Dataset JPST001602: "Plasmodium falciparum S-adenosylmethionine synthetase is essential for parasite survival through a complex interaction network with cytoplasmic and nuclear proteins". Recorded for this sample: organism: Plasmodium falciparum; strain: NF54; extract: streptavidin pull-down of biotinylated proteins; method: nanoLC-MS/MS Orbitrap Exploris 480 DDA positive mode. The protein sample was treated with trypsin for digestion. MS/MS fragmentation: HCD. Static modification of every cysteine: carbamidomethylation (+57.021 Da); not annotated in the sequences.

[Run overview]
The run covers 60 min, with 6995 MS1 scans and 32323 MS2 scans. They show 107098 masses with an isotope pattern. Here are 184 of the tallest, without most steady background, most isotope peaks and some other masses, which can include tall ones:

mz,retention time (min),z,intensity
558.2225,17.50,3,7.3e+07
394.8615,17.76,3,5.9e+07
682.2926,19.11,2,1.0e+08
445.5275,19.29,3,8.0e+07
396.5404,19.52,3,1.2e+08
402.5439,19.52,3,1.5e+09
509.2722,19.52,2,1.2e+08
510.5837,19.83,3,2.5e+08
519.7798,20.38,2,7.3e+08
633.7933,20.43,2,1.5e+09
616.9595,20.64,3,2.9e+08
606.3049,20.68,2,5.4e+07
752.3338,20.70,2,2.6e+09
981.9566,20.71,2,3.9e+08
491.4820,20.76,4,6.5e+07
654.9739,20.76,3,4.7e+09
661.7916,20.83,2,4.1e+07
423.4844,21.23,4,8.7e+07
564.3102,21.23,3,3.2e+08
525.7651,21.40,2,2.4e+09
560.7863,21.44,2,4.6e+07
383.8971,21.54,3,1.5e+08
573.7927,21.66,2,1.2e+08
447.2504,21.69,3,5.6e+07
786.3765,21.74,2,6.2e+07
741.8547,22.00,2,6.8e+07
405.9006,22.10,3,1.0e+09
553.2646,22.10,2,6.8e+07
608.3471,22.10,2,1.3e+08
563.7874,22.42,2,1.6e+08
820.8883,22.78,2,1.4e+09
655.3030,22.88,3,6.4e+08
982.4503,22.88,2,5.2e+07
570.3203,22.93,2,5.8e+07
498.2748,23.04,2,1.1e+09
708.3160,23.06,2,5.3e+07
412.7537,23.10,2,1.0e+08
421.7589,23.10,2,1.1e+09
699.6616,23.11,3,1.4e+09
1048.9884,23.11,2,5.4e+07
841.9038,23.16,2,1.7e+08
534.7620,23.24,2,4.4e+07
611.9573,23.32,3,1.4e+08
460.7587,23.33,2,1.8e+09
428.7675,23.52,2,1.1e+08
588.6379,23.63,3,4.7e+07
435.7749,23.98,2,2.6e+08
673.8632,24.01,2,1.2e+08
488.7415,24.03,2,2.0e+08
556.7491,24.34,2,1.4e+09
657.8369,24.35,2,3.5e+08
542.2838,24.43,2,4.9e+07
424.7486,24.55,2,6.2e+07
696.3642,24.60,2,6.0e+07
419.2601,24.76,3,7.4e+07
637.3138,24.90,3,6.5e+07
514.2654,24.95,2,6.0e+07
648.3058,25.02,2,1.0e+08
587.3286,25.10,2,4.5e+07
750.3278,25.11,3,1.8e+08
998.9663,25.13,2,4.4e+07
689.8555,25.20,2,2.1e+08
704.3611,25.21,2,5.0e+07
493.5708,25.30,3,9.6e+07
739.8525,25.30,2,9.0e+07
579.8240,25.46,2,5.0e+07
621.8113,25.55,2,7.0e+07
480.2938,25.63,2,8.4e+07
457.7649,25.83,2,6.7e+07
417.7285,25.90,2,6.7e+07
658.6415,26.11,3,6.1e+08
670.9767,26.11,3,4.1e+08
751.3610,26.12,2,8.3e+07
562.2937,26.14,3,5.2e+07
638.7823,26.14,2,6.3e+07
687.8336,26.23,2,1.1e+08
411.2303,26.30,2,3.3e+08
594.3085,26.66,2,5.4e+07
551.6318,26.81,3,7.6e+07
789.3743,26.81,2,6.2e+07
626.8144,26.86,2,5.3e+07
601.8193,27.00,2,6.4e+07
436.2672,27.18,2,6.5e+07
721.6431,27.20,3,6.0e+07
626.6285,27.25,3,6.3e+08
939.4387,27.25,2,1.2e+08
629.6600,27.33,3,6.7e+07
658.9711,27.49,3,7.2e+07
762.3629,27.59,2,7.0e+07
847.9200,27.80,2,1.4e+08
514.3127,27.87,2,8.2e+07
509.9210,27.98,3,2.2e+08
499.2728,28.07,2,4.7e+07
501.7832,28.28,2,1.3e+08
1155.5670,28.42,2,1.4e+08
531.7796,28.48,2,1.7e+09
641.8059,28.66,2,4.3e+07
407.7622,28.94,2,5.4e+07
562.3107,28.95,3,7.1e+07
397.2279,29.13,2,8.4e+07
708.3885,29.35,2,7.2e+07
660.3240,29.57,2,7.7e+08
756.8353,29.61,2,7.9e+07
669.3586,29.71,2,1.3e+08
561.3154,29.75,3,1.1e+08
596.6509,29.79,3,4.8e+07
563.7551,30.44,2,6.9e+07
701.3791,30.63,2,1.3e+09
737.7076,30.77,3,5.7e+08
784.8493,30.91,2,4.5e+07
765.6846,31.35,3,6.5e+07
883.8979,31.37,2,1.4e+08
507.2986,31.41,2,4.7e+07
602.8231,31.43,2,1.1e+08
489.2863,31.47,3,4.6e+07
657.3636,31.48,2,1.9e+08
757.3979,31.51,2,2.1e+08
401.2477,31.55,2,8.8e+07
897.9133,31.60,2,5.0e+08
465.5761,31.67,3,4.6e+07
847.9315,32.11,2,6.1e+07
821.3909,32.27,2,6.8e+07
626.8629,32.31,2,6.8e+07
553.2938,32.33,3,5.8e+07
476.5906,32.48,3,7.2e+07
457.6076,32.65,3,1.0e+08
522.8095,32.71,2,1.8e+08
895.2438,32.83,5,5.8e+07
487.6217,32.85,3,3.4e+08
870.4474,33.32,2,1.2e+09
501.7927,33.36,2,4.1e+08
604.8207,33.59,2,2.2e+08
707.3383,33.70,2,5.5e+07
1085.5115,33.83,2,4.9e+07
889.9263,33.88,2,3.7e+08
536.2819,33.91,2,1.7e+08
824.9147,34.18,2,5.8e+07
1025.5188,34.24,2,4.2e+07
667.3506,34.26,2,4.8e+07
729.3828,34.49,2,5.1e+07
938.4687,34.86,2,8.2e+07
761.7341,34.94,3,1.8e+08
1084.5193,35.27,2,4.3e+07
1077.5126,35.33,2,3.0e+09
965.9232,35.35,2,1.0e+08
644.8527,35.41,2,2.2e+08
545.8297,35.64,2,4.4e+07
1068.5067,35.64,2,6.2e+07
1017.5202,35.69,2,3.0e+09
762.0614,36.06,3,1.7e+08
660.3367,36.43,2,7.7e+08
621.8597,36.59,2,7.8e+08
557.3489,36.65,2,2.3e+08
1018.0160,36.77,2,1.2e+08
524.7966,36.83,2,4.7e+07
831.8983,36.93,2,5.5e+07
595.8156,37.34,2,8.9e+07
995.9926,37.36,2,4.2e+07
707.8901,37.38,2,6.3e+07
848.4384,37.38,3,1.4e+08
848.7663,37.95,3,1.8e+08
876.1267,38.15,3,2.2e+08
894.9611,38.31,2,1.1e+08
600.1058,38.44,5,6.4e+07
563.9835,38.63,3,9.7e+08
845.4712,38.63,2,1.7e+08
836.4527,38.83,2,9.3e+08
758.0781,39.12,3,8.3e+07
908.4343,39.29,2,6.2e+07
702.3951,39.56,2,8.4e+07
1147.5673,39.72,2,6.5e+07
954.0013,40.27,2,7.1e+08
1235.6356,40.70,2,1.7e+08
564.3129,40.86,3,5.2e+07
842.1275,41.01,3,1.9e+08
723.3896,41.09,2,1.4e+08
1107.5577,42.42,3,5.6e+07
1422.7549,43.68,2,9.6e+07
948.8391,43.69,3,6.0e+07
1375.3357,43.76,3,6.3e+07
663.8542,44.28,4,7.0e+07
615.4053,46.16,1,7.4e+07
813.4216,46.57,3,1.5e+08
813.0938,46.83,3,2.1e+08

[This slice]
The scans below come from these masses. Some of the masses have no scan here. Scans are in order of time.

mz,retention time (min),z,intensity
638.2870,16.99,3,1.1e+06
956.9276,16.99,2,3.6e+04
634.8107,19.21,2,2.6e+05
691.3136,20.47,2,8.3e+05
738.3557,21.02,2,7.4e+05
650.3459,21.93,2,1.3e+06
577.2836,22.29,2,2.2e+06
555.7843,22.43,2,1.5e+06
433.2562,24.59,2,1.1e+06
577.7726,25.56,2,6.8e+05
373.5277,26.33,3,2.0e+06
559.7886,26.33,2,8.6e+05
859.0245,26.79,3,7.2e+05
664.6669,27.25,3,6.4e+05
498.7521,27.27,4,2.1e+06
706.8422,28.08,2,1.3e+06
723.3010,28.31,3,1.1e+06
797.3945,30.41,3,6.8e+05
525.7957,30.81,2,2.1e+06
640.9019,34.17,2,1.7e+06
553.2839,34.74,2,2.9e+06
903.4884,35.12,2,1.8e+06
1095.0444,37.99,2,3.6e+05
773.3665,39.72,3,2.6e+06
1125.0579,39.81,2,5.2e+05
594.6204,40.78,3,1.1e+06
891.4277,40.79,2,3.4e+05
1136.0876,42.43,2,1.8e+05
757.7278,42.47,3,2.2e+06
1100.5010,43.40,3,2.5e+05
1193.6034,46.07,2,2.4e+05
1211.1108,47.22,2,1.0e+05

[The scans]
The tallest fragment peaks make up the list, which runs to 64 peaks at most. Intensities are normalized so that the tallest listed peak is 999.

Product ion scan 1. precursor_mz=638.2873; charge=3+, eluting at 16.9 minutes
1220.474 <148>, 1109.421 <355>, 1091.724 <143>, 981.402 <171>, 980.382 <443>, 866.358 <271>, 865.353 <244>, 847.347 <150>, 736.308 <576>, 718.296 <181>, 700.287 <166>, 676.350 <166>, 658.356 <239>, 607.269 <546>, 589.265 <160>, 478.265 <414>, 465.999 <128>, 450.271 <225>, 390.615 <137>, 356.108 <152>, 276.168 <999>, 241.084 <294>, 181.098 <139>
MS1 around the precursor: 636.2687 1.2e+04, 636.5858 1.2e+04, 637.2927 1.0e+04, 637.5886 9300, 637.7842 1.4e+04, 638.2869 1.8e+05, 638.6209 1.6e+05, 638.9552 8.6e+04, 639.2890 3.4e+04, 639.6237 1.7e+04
Ions assigned:
276.168 → y2
736.308 → y6
607.269 → y5
980.382 → y8
478.265 → b4
1109.421 → y9
866.358 → y7 M+1
865.353 → y7
658.356 → b6-H2O
450.271 → a4
718.296 → y12^2
589.265 → b10^2
847.347 → y7-H2O
181.098 → b3-H2O^2
Rank 1: KYSVPTQEDEEESDTR, probability 0.90

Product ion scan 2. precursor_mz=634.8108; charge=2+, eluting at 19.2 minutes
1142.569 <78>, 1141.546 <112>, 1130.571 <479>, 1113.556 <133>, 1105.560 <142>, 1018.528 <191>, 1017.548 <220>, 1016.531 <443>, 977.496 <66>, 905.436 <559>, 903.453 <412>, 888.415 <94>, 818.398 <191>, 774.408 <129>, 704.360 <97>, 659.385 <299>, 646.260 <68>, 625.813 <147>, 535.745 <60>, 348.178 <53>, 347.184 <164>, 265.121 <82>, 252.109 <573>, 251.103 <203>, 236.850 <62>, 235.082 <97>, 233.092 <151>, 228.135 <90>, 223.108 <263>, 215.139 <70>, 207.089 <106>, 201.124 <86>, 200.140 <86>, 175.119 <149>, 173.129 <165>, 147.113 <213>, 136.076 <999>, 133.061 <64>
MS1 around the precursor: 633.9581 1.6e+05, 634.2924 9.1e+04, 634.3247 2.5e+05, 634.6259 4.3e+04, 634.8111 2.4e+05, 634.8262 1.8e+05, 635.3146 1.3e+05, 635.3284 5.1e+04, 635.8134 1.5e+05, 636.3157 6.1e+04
Ions assigned:
136.076 → imm(Y)
905.436 → y8
223.108 → a2
147.113 → y1
251.103 → b2
818.398 → y7
1018.528 → y9
173.129 → int SI-CO
233.092 → b2-H2O
625.813 → prec-H2O^2
1105.560 → y10
704.360 → y6
888.415 → y8-NH3
201.124 → int SI
215.139 → int TI
Rank 1: YSISNNNDTIK, probability 0.99

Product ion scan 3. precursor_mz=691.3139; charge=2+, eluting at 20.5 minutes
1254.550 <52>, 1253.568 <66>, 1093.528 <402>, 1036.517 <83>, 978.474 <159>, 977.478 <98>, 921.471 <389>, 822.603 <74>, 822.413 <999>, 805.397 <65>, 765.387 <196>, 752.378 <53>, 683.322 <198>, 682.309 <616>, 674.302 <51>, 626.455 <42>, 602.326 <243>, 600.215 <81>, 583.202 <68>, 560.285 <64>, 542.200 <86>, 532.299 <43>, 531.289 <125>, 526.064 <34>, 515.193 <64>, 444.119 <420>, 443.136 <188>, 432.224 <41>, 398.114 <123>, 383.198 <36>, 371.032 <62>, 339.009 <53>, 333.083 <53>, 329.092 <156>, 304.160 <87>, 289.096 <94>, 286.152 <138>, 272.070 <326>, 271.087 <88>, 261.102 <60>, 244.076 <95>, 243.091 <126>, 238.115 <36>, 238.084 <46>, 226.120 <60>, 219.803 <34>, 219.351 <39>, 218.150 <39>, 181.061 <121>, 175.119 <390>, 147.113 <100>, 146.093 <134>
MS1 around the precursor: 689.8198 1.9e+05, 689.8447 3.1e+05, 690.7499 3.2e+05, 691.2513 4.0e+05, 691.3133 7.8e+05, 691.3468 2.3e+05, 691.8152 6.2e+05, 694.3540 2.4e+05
Ions assigned:
822.413 → y7
682.309 → prec-H2O^2
444.119 → b4-NH3
1093.528 → y10
175.119 → y1
921.471 → y8
272.070 → b2-NH3
602.326 → y5
765.387 → y6
443.136 → b4-H2O
329.092 → b3-NH3
286.152 → y2-H2O
531.289 → y4
289.096 → b2
271.087 → b2-H2O
304.160 → y2
542.200 → b5-H2O
1036.517 → y9
600.215 → b6-NH3
1253.568 → y11
261.102 → a2
383.198 → y6^2
Rank 1: QCGDVGYANIER, probability 0.99

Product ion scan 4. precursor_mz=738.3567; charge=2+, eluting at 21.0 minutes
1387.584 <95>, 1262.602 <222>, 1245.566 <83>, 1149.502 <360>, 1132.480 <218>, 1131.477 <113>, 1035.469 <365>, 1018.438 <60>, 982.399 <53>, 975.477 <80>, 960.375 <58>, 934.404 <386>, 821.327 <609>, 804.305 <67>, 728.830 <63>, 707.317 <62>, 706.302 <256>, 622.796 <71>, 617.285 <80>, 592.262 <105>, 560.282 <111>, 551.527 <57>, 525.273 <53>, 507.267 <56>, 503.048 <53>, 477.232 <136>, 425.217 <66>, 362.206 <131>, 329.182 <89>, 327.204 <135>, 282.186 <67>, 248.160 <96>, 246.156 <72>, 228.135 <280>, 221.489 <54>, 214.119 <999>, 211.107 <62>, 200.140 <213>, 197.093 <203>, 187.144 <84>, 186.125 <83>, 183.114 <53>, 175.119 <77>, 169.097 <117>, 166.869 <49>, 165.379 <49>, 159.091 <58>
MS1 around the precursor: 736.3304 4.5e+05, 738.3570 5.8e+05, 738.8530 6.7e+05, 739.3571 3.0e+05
Ions assigned:
214.119 → b2
821.327 → y7
934.404 → y8
1035.469 → y9
1149.502 → y10
228.135 → int NL
706.302 → y6
1262.602 → y11
1132.480 → y10-NH3
200.140 → int NL-CO
197.093 → b2-NH3
477.232 → y4
327.204 → b3
362.206 → y3
1131.477 → y10-H2O
592.262 → y5
248.160 → y2
329.182 → int LNT
1245.566 → y11-NH3
186.125 → a2
622.796 → y11-H2O^2
804.305 → y7-NH3
1018.438 → y9-NH3
525.273 → b5-NH3
Rank 1: VNLNTIDNDDNTK, probability 0.99

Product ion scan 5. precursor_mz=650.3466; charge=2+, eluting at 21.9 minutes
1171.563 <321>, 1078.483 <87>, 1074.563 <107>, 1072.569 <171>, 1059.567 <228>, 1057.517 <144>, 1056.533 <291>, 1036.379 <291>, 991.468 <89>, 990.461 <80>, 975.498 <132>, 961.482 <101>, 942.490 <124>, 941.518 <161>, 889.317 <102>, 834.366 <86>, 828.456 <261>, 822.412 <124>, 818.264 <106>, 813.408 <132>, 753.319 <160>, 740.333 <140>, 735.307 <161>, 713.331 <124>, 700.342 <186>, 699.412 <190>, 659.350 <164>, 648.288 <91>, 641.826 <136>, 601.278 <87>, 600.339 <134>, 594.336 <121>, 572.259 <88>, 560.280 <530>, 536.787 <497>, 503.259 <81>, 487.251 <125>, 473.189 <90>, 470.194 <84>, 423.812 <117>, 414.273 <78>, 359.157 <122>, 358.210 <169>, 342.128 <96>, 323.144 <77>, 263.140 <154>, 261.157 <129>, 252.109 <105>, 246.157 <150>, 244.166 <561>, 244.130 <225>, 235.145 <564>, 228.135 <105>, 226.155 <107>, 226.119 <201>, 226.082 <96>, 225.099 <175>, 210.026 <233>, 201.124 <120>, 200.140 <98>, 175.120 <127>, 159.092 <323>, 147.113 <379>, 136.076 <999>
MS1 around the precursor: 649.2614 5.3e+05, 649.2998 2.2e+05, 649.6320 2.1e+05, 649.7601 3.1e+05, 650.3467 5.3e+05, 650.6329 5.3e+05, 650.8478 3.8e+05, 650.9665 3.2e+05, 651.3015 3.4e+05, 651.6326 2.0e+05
Ions assigned:
244.166 → y2
147.113 → y1
1171.563 → y10
1056.533 → b9
828.456 → y7
244.130 → b2
226.119 → b2-H2O
699.412 → y6
700.342 → b6
358.210 → y3
941.518 → y8
641.826 → prec-NH3^2
600.339 → y5
487.251 → y4
942.490 → b8
359.157 → b3
226.155 → y2-H2O
342.128 → b3-NH3
473.189 → int DDLE
601.278 → b5
Rank 1: KDDLEVIENPK, probability 0.99

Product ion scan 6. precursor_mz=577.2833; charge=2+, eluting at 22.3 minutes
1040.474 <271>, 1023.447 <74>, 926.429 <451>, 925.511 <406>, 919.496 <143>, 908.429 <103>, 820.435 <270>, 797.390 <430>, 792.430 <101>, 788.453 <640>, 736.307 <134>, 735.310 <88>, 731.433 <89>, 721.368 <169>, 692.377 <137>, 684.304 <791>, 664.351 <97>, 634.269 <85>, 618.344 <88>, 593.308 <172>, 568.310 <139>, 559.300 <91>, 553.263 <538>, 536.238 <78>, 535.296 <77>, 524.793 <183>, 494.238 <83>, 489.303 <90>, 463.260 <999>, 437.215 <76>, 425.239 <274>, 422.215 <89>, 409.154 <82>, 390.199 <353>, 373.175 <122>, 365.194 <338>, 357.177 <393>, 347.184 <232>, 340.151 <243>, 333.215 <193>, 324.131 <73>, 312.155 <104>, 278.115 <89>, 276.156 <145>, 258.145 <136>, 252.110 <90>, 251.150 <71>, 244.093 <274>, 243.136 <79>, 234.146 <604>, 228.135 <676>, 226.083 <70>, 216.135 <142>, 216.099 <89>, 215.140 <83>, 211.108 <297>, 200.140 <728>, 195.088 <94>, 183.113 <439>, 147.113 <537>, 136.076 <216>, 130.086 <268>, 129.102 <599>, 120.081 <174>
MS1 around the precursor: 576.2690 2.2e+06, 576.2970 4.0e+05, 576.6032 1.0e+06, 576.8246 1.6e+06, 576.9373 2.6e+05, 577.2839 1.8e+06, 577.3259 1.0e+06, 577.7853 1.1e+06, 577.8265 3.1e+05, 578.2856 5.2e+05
Ions assigned:
684.304 → y5
200.140 → a2
228.135 → b2
129.102 → y1-H2O
553.263 → y4
147.113 → y1
926.429 → y7
797.390 → y6
357.177 → b3
390.199 → y3
211.108 → b2-NH3
244.093 → int NE
1040.474 → y8
130.086 → y1-NH3
340.151 → b3-NH3
136.076 → imm(Y)
276.156 → y2
258.145 → y2-H2O
373.175 → y3-NH3
216.099 → int NE-CO
278.115 → int YN
215.140 → int EL-CO
409.154 → int MYN
243.136 → int EL
536.238 → y4-NH3
1023.447 → y8-NH3
226.083 → int NE-H2O
Rank 1: LNELMYNEK, probability 0.99
Looks chimeric with: NLHGLEGVVSK (2+), giving y2 234.146, y3 333.215, b3 365.194, b4 422.215, y5 489.303, b5 535.296, y6 618.344, b7 721.368, y7 731.433, y8 788.453, b8 820.435, b9 919.496, y9 925.511

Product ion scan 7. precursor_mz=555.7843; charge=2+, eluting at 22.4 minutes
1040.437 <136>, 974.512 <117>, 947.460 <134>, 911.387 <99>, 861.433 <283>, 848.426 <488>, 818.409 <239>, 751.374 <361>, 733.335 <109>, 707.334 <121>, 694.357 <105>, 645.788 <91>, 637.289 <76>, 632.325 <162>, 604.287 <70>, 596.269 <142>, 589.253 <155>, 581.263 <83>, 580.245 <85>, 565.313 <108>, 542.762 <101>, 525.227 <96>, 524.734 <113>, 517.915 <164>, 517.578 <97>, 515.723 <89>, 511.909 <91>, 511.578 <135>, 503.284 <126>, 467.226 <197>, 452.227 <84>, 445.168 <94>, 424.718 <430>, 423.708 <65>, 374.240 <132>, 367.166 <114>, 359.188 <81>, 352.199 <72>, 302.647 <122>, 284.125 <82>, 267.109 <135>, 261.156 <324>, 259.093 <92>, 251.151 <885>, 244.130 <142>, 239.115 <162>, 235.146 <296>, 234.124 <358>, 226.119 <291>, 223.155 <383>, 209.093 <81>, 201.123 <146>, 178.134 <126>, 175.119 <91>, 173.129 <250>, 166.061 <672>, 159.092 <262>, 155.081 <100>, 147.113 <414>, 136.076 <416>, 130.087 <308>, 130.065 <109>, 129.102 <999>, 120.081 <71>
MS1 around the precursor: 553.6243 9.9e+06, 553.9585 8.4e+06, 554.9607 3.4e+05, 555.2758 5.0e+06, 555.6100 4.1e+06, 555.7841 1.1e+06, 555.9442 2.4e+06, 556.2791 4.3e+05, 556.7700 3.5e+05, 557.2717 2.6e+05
Ions assigned:
848.426 → y7
424.718 → y7^2
136.076 → imm(Y)
751.374 → y6
235.146 → a2
565.313 → y4
694.357 → y5
175.119 → y1
452.227 → y3
Rank 1: YVPGELYNR, probability 0.95
Looks chimeric with: IHTVEHEWEELNK (3+), giving y1 147.113, b2 251.151, y2 261.156, b3 352.199, y3 374.240, y4 503.284, y5 632.325, y6 818.409

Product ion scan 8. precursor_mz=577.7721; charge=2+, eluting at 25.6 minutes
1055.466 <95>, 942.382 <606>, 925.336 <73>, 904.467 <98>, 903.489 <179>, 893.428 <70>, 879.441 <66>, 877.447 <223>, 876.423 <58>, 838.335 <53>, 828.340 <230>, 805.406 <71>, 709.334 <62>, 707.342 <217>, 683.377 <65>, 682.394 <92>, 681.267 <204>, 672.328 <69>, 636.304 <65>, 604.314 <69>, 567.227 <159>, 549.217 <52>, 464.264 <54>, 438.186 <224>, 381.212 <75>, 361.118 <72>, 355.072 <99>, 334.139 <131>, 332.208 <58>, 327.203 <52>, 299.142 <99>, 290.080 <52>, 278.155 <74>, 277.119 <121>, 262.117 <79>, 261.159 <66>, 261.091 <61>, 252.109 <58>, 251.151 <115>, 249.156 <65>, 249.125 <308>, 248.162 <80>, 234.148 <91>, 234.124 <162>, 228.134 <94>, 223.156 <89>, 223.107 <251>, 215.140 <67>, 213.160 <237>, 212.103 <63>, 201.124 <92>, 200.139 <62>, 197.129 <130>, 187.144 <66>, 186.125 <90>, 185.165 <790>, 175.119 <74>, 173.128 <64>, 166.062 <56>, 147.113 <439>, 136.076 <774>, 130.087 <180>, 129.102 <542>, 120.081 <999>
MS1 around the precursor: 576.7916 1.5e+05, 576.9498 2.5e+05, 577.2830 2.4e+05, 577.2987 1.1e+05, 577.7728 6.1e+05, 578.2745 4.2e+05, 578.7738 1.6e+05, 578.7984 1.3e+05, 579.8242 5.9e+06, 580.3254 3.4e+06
Ions assigned:
120.081 → imm(F)
185.165 → a2
942.382 → y7
129.102 → y1-H2O
147.113 → y1
213.160 → b2
828.340 → y6
438.186 → y3
681.267 → y5
130.087 → y1-NH3
234.124 → int NF-CO
567.227 → y4
1055.466 → y8
228.134 → int LN
262.117 → int NF
278.155 → y2
200.139 → int LN-CO
290.080 → int EC
327.203 → b3
549.217 → y4-H2O
Rank 1: VLNFNECMK, probability 0.99

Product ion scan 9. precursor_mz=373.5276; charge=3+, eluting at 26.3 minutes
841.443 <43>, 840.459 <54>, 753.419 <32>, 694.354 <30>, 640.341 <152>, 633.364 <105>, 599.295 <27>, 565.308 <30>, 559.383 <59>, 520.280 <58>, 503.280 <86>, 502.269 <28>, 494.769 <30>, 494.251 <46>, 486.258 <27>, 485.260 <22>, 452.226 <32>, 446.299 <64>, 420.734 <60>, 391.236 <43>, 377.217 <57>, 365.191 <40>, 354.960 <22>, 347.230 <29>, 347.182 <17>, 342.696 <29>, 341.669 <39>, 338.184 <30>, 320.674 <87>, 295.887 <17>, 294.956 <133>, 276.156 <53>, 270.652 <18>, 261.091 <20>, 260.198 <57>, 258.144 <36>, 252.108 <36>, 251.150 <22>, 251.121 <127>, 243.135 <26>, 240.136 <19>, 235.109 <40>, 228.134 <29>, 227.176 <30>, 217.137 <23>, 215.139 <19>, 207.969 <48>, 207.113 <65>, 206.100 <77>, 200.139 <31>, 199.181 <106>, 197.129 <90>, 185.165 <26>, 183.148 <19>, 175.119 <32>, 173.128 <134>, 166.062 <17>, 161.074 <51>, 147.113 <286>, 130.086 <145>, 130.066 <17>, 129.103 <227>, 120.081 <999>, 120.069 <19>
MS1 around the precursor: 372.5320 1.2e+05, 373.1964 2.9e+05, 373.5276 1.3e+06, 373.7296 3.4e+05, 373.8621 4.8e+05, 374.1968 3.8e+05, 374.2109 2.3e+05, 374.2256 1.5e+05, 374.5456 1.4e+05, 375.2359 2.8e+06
Ions assigned:
120.081 → imm(F)
147.113 → y1
129.103 → y1-H2O
640.341 → y5
130.086 → y1-NH3
251.121 → a2
320.674 → y5^2
503.280 → y4
207.113 → int FS-CO
420.734 → y7^2
377.217 → y6^2
840.459 → y7
276.156 → y2
365.191 → int LHN
235.109 → int FS
252.108 → int HN
258.144 → y2-H2O
753.419 → y6
452.226 → int SLHN
200.139 → int NL-CO
338.184 → int SLH
228.134 → int NL
486.258 → y4-NH3
243.135 → int LE
251.150 → int LH
485.260 → y8-H2O^2
215.139 → int LE-CO
130.066 → y2-NH3^2
Rank 1: MFSLHNLEK, probability 0.99

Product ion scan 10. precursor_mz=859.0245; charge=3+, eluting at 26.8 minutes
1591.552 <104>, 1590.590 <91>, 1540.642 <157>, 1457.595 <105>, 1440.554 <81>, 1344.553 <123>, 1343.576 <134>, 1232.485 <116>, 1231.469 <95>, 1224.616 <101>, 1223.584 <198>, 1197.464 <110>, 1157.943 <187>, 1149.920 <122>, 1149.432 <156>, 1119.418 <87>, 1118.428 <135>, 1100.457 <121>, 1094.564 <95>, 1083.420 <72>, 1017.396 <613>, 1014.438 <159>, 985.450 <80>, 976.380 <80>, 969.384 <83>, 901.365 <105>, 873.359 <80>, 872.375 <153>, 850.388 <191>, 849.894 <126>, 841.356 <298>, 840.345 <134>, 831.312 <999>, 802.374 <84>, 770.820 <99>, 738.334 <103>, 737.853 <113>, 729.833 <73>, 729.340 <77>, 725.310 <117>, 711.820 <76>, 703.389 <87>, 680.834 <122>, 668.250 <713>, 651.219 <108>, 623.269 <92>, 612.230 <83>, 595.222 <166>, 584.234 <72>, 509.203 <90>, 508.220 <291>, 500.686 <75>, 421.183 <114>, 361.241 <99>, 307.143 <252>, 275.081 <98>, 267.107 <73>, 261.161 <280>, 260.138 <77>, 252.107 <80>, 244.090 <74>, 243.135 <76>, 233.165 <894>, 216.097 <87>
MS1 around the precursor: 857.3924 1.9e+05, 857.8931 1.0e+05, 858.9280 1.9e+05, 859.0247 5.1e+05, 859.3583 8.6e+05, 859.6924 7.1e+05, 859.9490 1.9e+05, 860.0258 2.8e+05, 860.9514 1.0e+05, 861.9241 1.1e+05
Ions assigned:
831.312 → y6
233.165 → a2
668.250 → y5
1017.396 → y7
508.220 → y4
261.161 → b2
307.143 → y2
1157.943 → y18^2
1540.642 → b13-H2O
1149.432 → y18-NH3^2
872.375 → b7
1118.428 → y8
1343.576 → b11
1232.485 → y9
421.183 → y3
651.219 → y5-NH3
1457.595 → b12
770.820 → b13-H2O^2
275.081 → int NC
1231.469 → y19^2
1590.590 → y12
509.203 → y7^2
216.097 → int NT
976.380 → y15-H2O^2
985.450 → b8
500.686 → y7-NH3^2
244.090 → int EN
267.107 → int EH
Rank 1: LFSEEEHLDENNTWYCSNCK, probability 0.99

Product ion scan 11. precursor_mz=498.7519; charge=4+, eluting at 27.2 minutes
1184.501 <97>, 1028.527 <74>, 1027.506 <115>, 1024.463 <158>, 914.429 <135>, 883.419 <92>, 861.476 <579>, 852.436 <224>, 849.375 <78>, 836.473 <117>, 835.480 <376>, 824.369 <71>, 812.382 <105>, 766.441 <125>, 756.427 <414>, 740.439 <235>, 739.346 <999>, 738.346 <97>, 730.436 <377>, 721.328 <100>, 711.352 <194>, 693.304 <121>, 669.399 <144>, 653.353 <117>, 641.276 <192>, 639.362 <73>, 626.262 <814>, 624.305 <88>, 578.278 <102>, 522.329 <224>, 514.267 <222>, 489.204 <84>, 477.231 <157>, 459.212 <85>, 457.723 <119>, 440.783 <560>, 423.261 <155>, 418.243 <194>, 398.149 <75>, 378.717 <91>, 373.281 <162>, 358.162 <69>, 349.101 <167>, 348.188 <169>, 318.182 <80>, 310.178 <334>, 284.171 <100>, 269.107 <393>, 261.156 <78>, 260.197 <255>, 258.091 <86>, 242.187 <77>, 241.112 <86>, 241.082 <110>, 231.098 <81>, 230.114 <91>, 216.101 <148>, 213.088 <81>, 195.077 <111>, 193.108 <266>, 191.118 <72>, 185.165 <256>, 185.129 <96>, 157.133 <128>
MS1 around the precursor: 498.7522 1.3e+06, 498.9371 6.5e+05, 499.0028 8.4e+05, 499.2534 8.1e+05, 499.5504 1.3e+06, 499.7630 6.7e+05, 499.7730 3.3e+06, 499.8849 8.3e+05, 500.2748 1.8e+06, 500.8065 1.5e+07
Ions assigned:
514.267 → b9^2
348.188 → y3
477.231 → y4
914.429 → b8
457.723 → b8^2
1027.506 → b9
721.328 → y6-NH3
738.346 → y6
230.114 → y4-H2O^2
624.305 → y5
459.212 → y4-H2O
261.156 → y2
849.375 → y7-NH3
Rank 1: VKHDETFGLVQNFESNK, probability 0.90

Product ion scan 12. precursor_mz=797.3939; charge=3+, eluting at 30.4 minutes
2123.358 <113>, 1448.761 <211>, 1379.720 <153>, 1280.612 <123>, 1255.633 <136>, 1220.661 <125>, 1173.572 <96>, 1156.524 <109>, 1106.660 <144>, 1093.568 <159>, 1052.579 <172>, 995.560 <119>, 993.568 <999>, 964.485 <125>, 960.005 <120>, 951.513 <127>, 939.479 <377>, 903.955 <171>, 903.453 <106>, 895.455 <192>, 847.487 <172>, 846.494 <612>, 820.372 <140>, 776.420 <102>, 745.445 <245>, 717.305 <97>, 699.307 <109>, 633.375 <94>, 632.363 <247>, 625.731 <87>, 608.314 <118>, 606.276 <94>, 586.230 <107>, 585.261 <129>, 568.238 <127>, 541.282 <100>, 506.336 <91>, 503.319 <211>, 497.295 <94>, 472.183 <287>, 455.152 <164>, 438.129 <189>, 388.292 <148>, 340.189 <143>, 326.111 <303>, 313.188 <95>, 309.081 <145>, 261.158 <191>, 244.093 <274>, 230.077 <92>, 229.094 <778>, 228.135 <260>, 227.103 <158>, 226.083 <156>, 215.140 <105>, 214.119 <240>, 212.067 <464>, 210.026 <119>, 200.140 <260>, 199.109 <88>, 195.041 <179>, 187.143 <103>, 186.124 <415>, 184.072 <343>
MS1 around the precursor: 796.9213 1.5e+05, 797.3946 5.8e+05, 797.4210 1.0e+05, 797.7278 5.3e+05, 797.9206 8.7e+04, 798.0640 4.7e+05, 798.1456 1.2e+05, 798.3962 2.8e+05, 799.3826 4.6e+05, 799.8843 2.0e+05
Ions assigned:
993.568 → y8
229.094 → b2
846.494 → y7
212.067 → b2-NH3
326.111 → b3-NH3
472.183 → b4
244.093 → int NE
200.140 → int IN-CO
228.135 → int IN
632.363 → y5
745.445 → y6
503.319 → y4
1448.761 → y12
903.955 → y15^2 M+1
455.152 → b4-NH3
226.083 → int NE-H2O
388.292 → y3
1106.660 → y9
585.261 → b5
568.238 → b5-NH3
960.005 → y16^2
699.307 → b6
903.453 → y15^2
215.140 → int TL
187.143 → int TL-CO
Rank 1: NNNEINNENNNIFTLEDLKK, probability 0.99

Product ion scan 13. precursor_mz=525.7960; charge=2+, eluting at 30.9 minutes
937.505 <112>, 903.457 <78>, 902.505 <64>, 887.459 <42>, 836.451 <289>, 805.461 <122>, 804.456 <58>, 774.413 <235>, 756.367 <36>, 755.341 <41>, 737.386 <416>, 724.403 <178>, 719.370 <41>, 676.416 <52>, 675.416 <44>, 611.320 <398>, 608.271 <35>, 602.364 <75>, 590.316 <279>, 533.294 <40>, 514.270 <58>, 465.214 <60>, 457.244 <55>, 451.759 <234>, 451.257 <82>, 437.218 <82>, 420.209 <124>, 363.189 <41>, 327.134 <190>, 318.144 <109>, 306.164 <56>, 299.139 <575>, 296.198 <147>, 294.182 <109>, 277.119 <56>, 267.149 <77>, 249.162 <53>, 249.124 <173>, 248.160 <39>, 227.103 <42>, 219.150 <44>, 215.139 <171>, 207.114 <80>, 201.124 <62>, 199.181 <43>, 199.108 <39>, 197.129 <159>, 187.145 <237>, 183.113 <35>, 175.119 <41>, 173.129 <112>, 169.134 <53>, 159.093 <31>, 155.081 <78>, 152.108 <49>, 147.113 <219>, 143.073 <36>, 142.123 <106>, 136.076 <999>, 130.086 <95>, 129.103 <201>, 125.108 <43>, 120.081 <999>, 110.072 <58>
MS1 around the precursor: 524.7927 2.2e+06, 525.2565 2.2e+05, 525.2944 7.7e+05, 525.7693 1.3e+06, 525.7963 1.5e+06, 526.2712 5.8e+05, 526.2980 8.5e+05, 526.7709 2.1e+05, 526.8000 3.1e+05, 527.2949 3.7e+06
Ions assigned:
120.081 → imm(F)
737.386 → y7
836.451 → y8
590.316 → y6
187.145 → a2
147.113 → y1
129.103 → y1-H2O
215.139 → b2
197.129 → b2-H2O
296.198 → b3-H2O
420.209 → y4
937.505 → y9
130.086 → y1-NH3
267.149 → y5^2
363.189 → y3
719.370 → y7-H2O
533.294 → y5
Rank 1: LTVFGIGSEK, probability 0.99

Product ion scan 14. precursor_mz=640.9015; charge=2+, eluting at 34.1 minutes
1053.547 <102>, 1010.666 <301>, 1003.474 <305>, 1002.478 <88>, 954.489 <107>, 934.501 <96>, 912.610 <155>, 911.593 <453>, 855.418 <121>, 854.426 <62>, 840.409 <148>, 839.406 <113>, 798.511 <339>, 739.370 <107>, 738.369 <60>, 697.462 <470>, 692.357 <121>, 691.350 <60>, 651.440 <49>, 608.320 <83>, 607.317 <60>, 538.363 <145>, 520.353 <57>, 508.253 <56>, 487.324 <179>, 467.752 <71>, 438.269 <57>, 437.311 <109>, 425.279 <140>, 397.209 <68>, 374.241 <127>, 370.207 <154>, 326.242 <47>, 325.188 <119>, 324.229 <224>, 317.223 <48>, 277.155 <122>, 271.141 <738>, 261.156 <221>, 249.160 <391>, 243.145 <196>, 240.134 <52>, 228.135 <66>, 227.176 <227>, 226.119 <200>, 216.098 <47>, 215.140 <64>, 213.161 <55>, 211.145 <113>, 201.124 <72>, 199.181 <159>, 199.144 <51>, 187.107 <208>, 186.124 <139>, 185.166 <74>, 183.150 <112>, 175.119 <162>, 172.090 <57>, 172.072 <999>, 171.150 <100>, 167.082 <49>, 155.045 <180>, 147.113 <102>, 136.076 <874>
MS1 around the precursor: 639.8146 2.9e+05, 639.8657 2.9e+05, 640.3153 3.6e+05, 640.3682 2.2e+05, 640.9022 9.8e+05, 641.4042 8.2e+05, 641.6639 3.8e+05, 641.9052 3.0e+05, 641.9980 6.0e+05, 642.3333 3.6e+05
Ions assigned:
172.072 → b2
271.141 → b3
697.462 → y6
911.593 → y8
798.511 → y7
1010.666 → y9
227.176 → int IL
324.229 → int PIL
261.156 → y2
243.145 → a3
155.045 → b2-NH3
487.324 → y4
199.181 → int IL-CO
370.207 → b4
425.279 → int ITPI
374.241 → y3
211.145 → int PI
183.150 → int PI-CO
437.311 → int PILI
147.113 → y1
171.150 → int VV-CO
185.166 → int VI-CO
228.135 → int IN
215.140 → int IT
213.161 → int VI
199.144 → int VV
Rank 1: GNVVITPILINK, probability 0.99
Looks chimeric with: YLYTMVFADR (2+), giving y1 175.119, b2 277.155, y4 508.253, y5 607.317, y7 839.406, y8 1002.478

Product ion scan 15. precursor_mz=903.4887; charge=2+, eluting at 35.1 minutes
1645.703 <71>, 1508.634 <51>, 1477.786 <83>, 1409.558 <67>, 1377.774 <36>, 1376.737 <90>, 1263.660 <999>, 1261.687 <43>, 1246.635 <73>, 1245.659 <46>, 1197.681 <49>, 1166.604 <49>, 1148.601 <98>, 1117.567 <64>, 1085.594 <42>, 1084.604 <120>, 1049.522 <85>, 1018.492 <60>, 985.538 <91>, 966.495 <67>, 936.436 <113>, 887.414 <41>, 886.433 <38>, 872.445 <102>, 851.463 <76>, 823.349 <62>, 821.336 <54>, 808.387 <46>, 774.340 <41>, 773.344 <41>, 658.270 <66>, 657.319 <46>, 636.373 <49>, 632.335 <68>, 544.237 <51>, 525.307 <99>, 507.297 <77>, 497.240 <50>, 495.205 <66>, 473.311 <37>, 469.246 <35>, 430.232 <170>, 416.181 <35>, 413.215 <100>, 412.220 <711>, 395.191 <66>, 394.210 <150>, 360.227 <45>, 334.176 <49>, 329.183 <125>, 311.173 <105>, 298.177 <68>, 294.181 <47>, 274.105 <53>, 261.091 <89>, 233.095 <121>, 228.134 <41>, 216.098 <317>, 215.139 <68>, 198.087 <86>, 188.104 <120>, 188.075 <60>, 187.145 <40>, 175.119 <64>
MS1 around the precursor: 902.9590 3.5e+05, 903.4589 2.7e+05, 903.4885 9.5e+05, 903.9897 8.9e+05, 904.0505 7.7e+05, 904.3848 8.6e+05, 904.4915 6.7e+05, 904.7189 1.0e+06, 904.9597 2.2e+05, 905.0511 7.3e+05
Ions assigned:
1263.660 → y11
412.220 → b4-H2O
216.098 → b2
430.232 → b4
329.183 → b3
188.104 → a2
311.173 → b3-H2O
525.307 → b5-H2O
1148.601 → y10-H2O
1376.737 → y12
198.087 → b2-H2O
1477.786 → y13
851.463 → y7
1246.635 → y11-NH3
632.335 → y11^2
215.139 → int TL
298.177 → int IPS
966.495 → y8
636.373 → y5
1166.604 → y10
1245.659 → y11-H2O
360.227 → y3
228.134 → int IN
187.145 → int TL-CO
473.311 → y4
Rank 1: NTLTIPSIDNTYINVK, probability 0.99
Looks chimeric with: TGDAAQIVIGAGINMAM[Oxidation]R (2+), giving y1 175.119, b3 274.105, b5 416.181, b6 544.237, b7 657.319, y7 808.387, y9 936.436, y10 1049.522

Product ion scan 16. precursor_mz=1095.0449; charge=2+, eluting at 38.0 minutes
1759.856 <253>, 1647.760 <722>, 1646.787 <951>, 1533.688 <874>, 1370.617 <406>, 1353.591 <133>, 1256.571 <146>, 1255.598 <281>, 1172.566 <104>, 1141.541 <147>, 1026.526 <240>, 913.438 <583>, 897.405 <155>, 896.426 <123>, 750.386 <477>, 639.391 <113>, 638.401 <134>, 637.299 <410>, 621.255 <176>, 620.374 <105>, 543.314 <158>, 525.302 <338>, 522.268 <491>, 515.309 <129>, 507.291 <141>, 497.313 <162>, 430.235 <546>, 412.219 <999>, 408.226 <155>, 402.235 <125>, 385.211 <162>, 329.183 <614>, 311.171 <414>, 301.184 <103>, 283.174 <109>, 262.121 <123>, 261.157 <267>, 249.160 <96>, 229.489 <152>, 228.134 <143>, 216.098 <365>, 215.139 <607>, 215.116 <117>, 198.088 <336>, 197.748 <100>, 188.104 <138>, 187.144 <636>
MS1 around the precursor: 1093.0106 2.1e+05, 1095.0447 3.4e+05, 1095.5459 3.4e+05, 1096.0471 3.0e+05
Ions assigned:
412.219 → b4-H2O
1646.787 → y13
1533.688 → y12
187.144 → a2
329.183 → b3
215.139 → b2
913.438 → y7
430.235 → b4
522.268 → y4
750.386 → y6
311.171 → b3-H2O
637.299 → y5
1370.617 → y11
216.098 → int NT
525.302 → b5-H2O
198.088 → int NT-H2O
1255.598 → y10
261.157 → y2
1759.856 → y14
1026.526 → y8
543.314 → b5
408.226 → y3
1141.541 → y9
228.134 → int LN
188.104 → int NT-CO
1353.591 → y11-NH3
402.235 → a4
262.121 → int NF
896.426 → y7-NH3
301.184 → a3
Rank 1: TLNTILYDNDIYLDNFNK, probability 0.99

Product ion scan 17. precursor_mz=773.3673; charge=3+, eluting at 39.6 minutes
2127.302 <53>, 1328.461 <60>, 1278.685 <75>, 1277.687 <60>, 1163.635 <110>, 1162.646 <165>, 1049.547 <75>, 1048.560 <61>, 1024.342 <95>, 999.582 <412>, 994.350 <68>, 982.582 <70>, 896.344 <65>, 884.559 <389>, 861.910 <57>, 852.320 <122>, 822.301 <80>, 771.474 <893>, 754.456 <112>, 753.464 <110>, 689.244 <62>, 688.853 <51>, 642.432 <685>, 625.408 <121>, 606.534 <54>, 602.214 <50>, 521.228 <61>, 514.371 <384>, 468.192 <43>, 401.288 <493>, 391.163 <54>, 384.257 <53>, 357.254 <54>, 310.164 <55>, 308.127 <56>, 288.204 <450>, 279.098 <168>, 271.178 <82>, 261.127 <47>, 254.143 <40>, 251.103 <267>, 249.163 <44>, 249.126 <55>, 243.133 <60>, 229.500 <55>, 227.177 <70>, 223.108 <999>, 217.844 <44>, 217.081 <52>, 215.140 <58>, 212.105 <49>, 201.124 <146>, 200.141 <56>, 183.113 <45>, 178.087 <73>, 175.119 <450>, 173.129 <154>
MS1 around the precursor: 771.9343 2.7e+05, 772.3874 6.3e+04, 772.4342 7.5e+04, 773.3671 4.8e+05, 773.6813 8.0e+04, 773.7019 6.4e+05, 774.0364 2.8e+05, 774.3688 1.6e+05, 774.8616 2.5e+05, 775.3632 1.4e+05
Ions assigned: nothing assigned
Rank 1: unassigned

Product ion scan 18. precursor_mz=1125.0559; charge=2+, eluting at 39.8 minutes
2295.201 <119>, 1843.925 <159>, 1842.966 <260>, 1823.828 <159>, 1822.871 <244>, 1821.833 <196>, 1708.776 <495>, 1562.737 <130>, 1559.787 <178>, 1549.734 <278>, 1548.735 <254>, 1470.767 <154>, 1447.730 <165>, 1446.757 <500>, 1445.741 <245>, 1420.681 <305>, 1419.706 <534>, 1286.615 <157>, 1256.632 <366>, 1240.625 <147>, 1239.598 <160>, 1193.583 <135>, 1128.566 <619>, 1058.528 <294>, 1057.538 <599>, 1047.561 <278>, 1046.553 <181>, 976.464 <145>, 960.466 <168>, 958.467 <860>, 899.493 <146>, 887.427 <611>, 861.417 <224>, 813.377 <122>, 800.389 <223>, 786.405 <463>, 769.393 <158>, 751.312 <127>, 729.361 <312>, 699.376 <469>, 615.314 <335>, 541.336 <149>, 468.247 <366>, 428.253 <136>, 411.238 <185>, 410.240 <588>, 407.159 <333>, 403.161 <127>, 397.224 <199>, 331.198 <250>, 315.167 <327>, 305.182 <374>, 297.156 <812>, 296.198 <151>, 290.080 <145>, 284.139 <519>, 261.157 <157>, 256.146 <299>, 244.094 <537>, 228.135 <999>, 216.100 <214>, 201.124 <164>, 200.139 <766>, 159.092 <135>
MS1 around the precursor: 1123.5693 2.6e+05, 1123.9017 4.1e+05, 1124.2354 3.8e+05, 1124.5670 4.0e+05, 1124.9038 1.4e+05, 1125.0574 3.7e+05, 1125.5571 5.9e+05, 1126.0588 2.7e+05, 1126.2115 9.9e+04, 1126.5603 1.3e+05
Ions assigned:
228.135 → b2
958.467 → y9
297.156 → b3-H2O
200.139 → a2
1128.566 → y11
887.427 → y8
1057.538 → y10
410.240 → b4-H2O
1419.706 → y13
1708.776 → y15
305.182 → y3
1256.632 → y12
468.247 → y4
615.314 → y5
315.167 → b3
729.361 → y6
1549.734 → y14 M+1
1548.735 → y14
800.389 → y7
1821.833 → y16
201.124 → y2-NH3
1239.598 → y12-NH3
541.336 → b5
290.080 → int CE
428.253 → b4
813.377 → b7-NH3
Rank 1: NLSLLCEYQAVASANFYSAK, probability 0.99

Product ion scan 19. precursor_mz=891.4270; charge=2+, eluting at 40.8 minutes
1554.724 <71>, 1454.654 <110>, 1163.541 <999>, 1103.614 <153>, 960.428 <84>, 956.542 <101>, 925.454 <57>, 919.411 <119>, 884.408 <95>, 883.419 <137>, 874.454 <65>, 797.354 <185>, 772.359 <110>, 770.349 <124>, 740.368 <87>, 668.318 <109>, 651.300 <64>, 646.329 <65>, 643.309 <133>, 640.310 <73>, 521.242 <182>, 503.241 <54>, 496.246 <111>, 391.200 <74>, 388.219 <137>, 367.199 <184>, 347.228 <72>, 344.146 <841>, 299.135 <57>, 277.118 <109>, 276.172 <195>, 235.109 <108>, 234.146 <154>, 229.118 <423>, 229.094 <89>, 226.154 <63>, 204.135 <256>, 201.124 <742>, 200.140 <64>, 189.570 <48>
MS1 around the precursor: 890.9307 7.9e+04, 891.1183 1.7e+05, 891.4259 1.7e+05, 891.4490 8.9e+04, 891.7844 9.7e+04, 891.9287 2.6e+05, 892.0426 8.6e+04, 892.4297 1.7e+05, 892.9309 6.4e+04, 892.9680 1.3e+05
Ions assigned:
1163.541 → y9
344.146 → b3
201.124 → a2
229.118 → b2
204.135 → y2
276.172 → int FK
797.354 → int PFFEFE
367.199 → y3
521.242 → int PFFE
643.309 → y5
919.411 → y7
496.246 → y4
772.359 → y6
277.118 → int FE
391.200 → int DFK
646.329 → y10^2
226.154 → int KP
Rank 1: DIDFKPFFEFEYGK, probability 0.99
Looks chimeric with: KTDDYFIIDDNNIFDNGPIIISK (3+), giving y2 234.146, y3 347.228, b7 883.419, y9 956.542, y10 1103.614, b12 1454.654

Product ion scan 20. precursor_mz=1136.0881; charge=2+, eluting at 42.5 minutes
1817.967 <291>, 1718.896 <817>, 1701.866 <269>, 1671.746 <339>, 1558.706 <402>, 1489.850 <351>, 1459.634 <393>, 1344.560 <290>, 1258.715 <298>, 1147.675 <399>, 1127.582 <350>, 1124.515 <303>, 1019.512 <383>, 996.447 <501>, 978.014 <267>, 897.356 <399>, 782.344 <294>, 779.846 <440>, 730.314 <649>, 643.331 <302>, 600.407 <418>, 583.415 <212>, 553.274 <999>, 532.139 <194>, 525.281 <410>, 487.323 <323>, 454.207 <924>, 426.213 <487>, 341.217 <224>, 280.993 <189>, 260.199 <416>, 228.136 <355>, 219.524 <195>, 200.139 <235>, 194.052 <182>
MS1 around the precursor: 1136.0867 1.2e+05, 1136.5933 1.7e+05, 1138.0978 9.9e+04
Ions assigned:
553.274 → b5
454.207 → b4
1718.896 → y15
730.314 → b13^2
996.447 → b9
426.213 → a4
779.846 → b14^2
600.407 → y5
260.199 → y2
525.281 → a5
1558.706 → b14
897.356 → b8
1147.675 → y10
1459.634 → b13
228.136 → int VQ
1489.850 → y13
1127.582 → prec-NH3^2
1671.746 → b15
487.323 → y4
1124.515 → b10
1258.715 → y11-NH3
782.344 → b7
1817.967 → y16
1344.560 → b12
1701.866 → y15-NH3
978.014 → y17^2
200.139 → int VQ-CO
341.217 → int LLN
Rank 1: TNTHVNDDVQGYDVLLNLLK, probability 0.99

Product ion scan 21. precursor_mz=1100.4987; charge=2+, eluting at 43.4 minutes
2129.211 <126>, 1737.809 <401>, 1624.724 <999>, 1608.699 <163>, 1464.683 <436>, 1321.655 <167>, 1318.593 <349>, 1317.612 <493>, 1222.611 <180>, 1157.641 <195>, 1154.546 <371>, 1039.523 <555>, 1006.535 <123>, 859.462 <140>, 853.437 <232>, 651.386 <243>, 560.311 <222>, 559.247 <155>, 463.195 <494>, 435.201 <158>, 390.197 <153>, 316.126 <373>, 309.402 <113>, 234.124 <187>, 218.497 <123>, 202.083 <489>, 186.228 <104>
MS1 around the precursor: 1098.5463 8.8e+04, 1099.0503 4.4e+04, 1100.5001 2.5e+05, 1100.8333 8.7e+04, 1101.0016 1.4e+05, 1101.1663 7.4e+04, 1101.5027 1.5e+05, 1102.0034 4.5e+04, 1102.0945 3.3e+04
Ions assigned:
1624.724 → y12
1039.523 → y8
463.195 → b4
1317.612 → y10
202.083 → b2
1464.683 → y11
1737.809 → y13
316.126 → b3
1154.546 → y9
651.386 → y5
853.437 → y7
435.201 → a4
559.247 → b5-NH3
Rank 1: SNNFICFYDWSDYSLIR, probability 0.99

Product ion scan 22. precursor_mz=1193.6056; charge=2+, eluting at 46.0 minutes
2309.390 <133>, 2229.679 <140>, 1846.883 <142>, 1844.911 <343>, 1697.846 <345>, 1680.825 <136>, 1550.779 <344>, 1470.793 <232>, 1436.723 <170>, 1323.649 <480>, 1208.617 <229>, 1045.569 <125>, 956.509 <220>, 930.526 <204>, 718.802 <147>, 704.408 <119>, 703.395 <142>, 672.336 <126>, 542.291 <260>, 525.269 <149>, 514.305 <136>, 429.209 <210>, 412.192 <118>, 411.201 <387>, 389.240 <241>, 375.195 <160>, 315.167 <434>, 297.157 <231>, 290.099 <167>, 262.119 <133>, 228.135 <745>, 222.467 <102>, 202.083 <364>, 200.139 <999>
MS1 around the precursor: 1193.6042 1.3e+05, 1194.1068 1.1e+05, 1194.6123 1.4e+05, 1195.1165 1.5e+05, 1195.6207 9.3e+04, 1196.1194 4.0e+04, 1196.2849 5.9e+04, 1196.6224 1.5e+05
Ions assigned:
200.139 → a2
228.135 → b2
1323.649 → y11
315.167 → b3
411.201 → b4-H2O
202.083 → int SN
1697.846 → y14
1550.779 → y13
1844.911 → y15
542.291 → b5
389.240 → y3
297.157 → b3-H2O
1208.617 → y10
429.209 → b4
930.526 → y8
1436.723 → y12
525.269 → b5-NH3
703.395 → y6
1680.825 → y14-NH3
262.119 → int FN
672.336 → b6-NH3
1045.569 → y9
Rank 1: NISNIFFNIDYDNLNSILEK, probability 0.99

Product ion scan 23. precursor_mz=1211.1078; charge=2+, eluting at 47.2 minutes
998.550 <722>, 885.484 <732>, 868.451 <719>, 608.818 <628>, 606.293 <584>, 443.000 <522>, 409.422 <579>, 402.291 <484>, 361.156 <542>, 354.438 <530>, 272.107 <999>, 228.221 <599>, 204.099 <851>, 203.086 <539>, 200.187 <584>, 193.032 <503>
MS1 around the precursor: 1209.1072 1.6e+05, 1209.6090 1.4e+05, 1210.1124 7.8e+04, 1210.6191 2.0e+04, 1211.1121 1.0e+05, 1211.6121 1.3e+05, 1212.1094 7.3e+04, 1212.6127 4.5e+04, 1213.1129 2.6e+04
Ions assigned:
204.099 → y2
885.484 → b8
998.550 → b9
868.451 → b8-NH3
606.293 → y6
361.156 → int GTMA
Rank 1: IQNSVETLLNESILTCIGTMAN, probability 0.45

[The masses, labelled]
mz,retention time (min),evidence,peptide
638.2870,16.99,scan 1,KYSVPTQEDEEESDTR
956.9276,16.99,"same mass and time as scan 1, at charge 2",KYSVPTQEDEEESDTR
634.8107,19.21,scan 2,YSISNNNDTIK
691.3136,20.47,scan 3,QCGDVGYANIER
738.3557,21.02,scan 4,VNLNTIDNDDNTK
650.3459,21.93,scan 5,KDDLEVIENPK
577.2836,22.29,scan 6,LNELMYNEK
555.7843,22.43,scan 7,YVPGELYNR
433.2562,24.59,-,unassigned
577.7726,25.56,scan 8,VLNFNECMK
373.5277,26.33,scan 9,MFSLHNLEK
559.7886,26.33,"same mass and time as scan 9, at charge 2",MFSLHNLEK
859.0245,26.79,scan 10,LFSEEEHLDENNTWYCSNCK
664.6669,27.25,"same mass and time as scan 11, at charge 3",VKHDETFGLVQNFESNK
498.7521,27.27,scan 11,VKHDETFGLVQNFESNK
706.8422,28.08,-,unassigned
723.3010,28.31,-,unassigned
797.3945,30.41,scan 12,NNNEINNENNNIFTLEDLKK
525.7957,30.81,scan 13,LTVFGIGSEK
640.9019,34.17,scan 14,GNVVITPILINK
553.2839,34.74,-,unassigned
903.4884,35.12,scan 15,NTLTIPSIDNTYINVK
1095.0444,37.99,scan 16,TLNTILYDNDIYLDNFNK
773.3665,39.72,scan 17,unassigned
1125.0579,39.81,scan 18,NLSLLCEYQAVASANFYSAK
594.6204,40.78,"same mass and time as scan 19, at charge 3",DIDFKPFFEFEYGK
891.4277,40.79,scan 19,DIDFKPFFEFEYGK
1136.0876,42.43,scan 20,TNTHVNDDVQGYDVLLNLLK
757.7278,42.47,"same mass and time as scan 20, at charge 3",TNTHVNDDVQGYDVLLNLLK
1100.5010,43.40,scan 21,SNNFICFYDWSDYSLIR
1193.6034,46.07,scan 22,NISNIFFNIDYDNLNSILEK
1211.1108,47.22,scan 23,IQNSVETLLNESILTCIGTMAN (only a guess)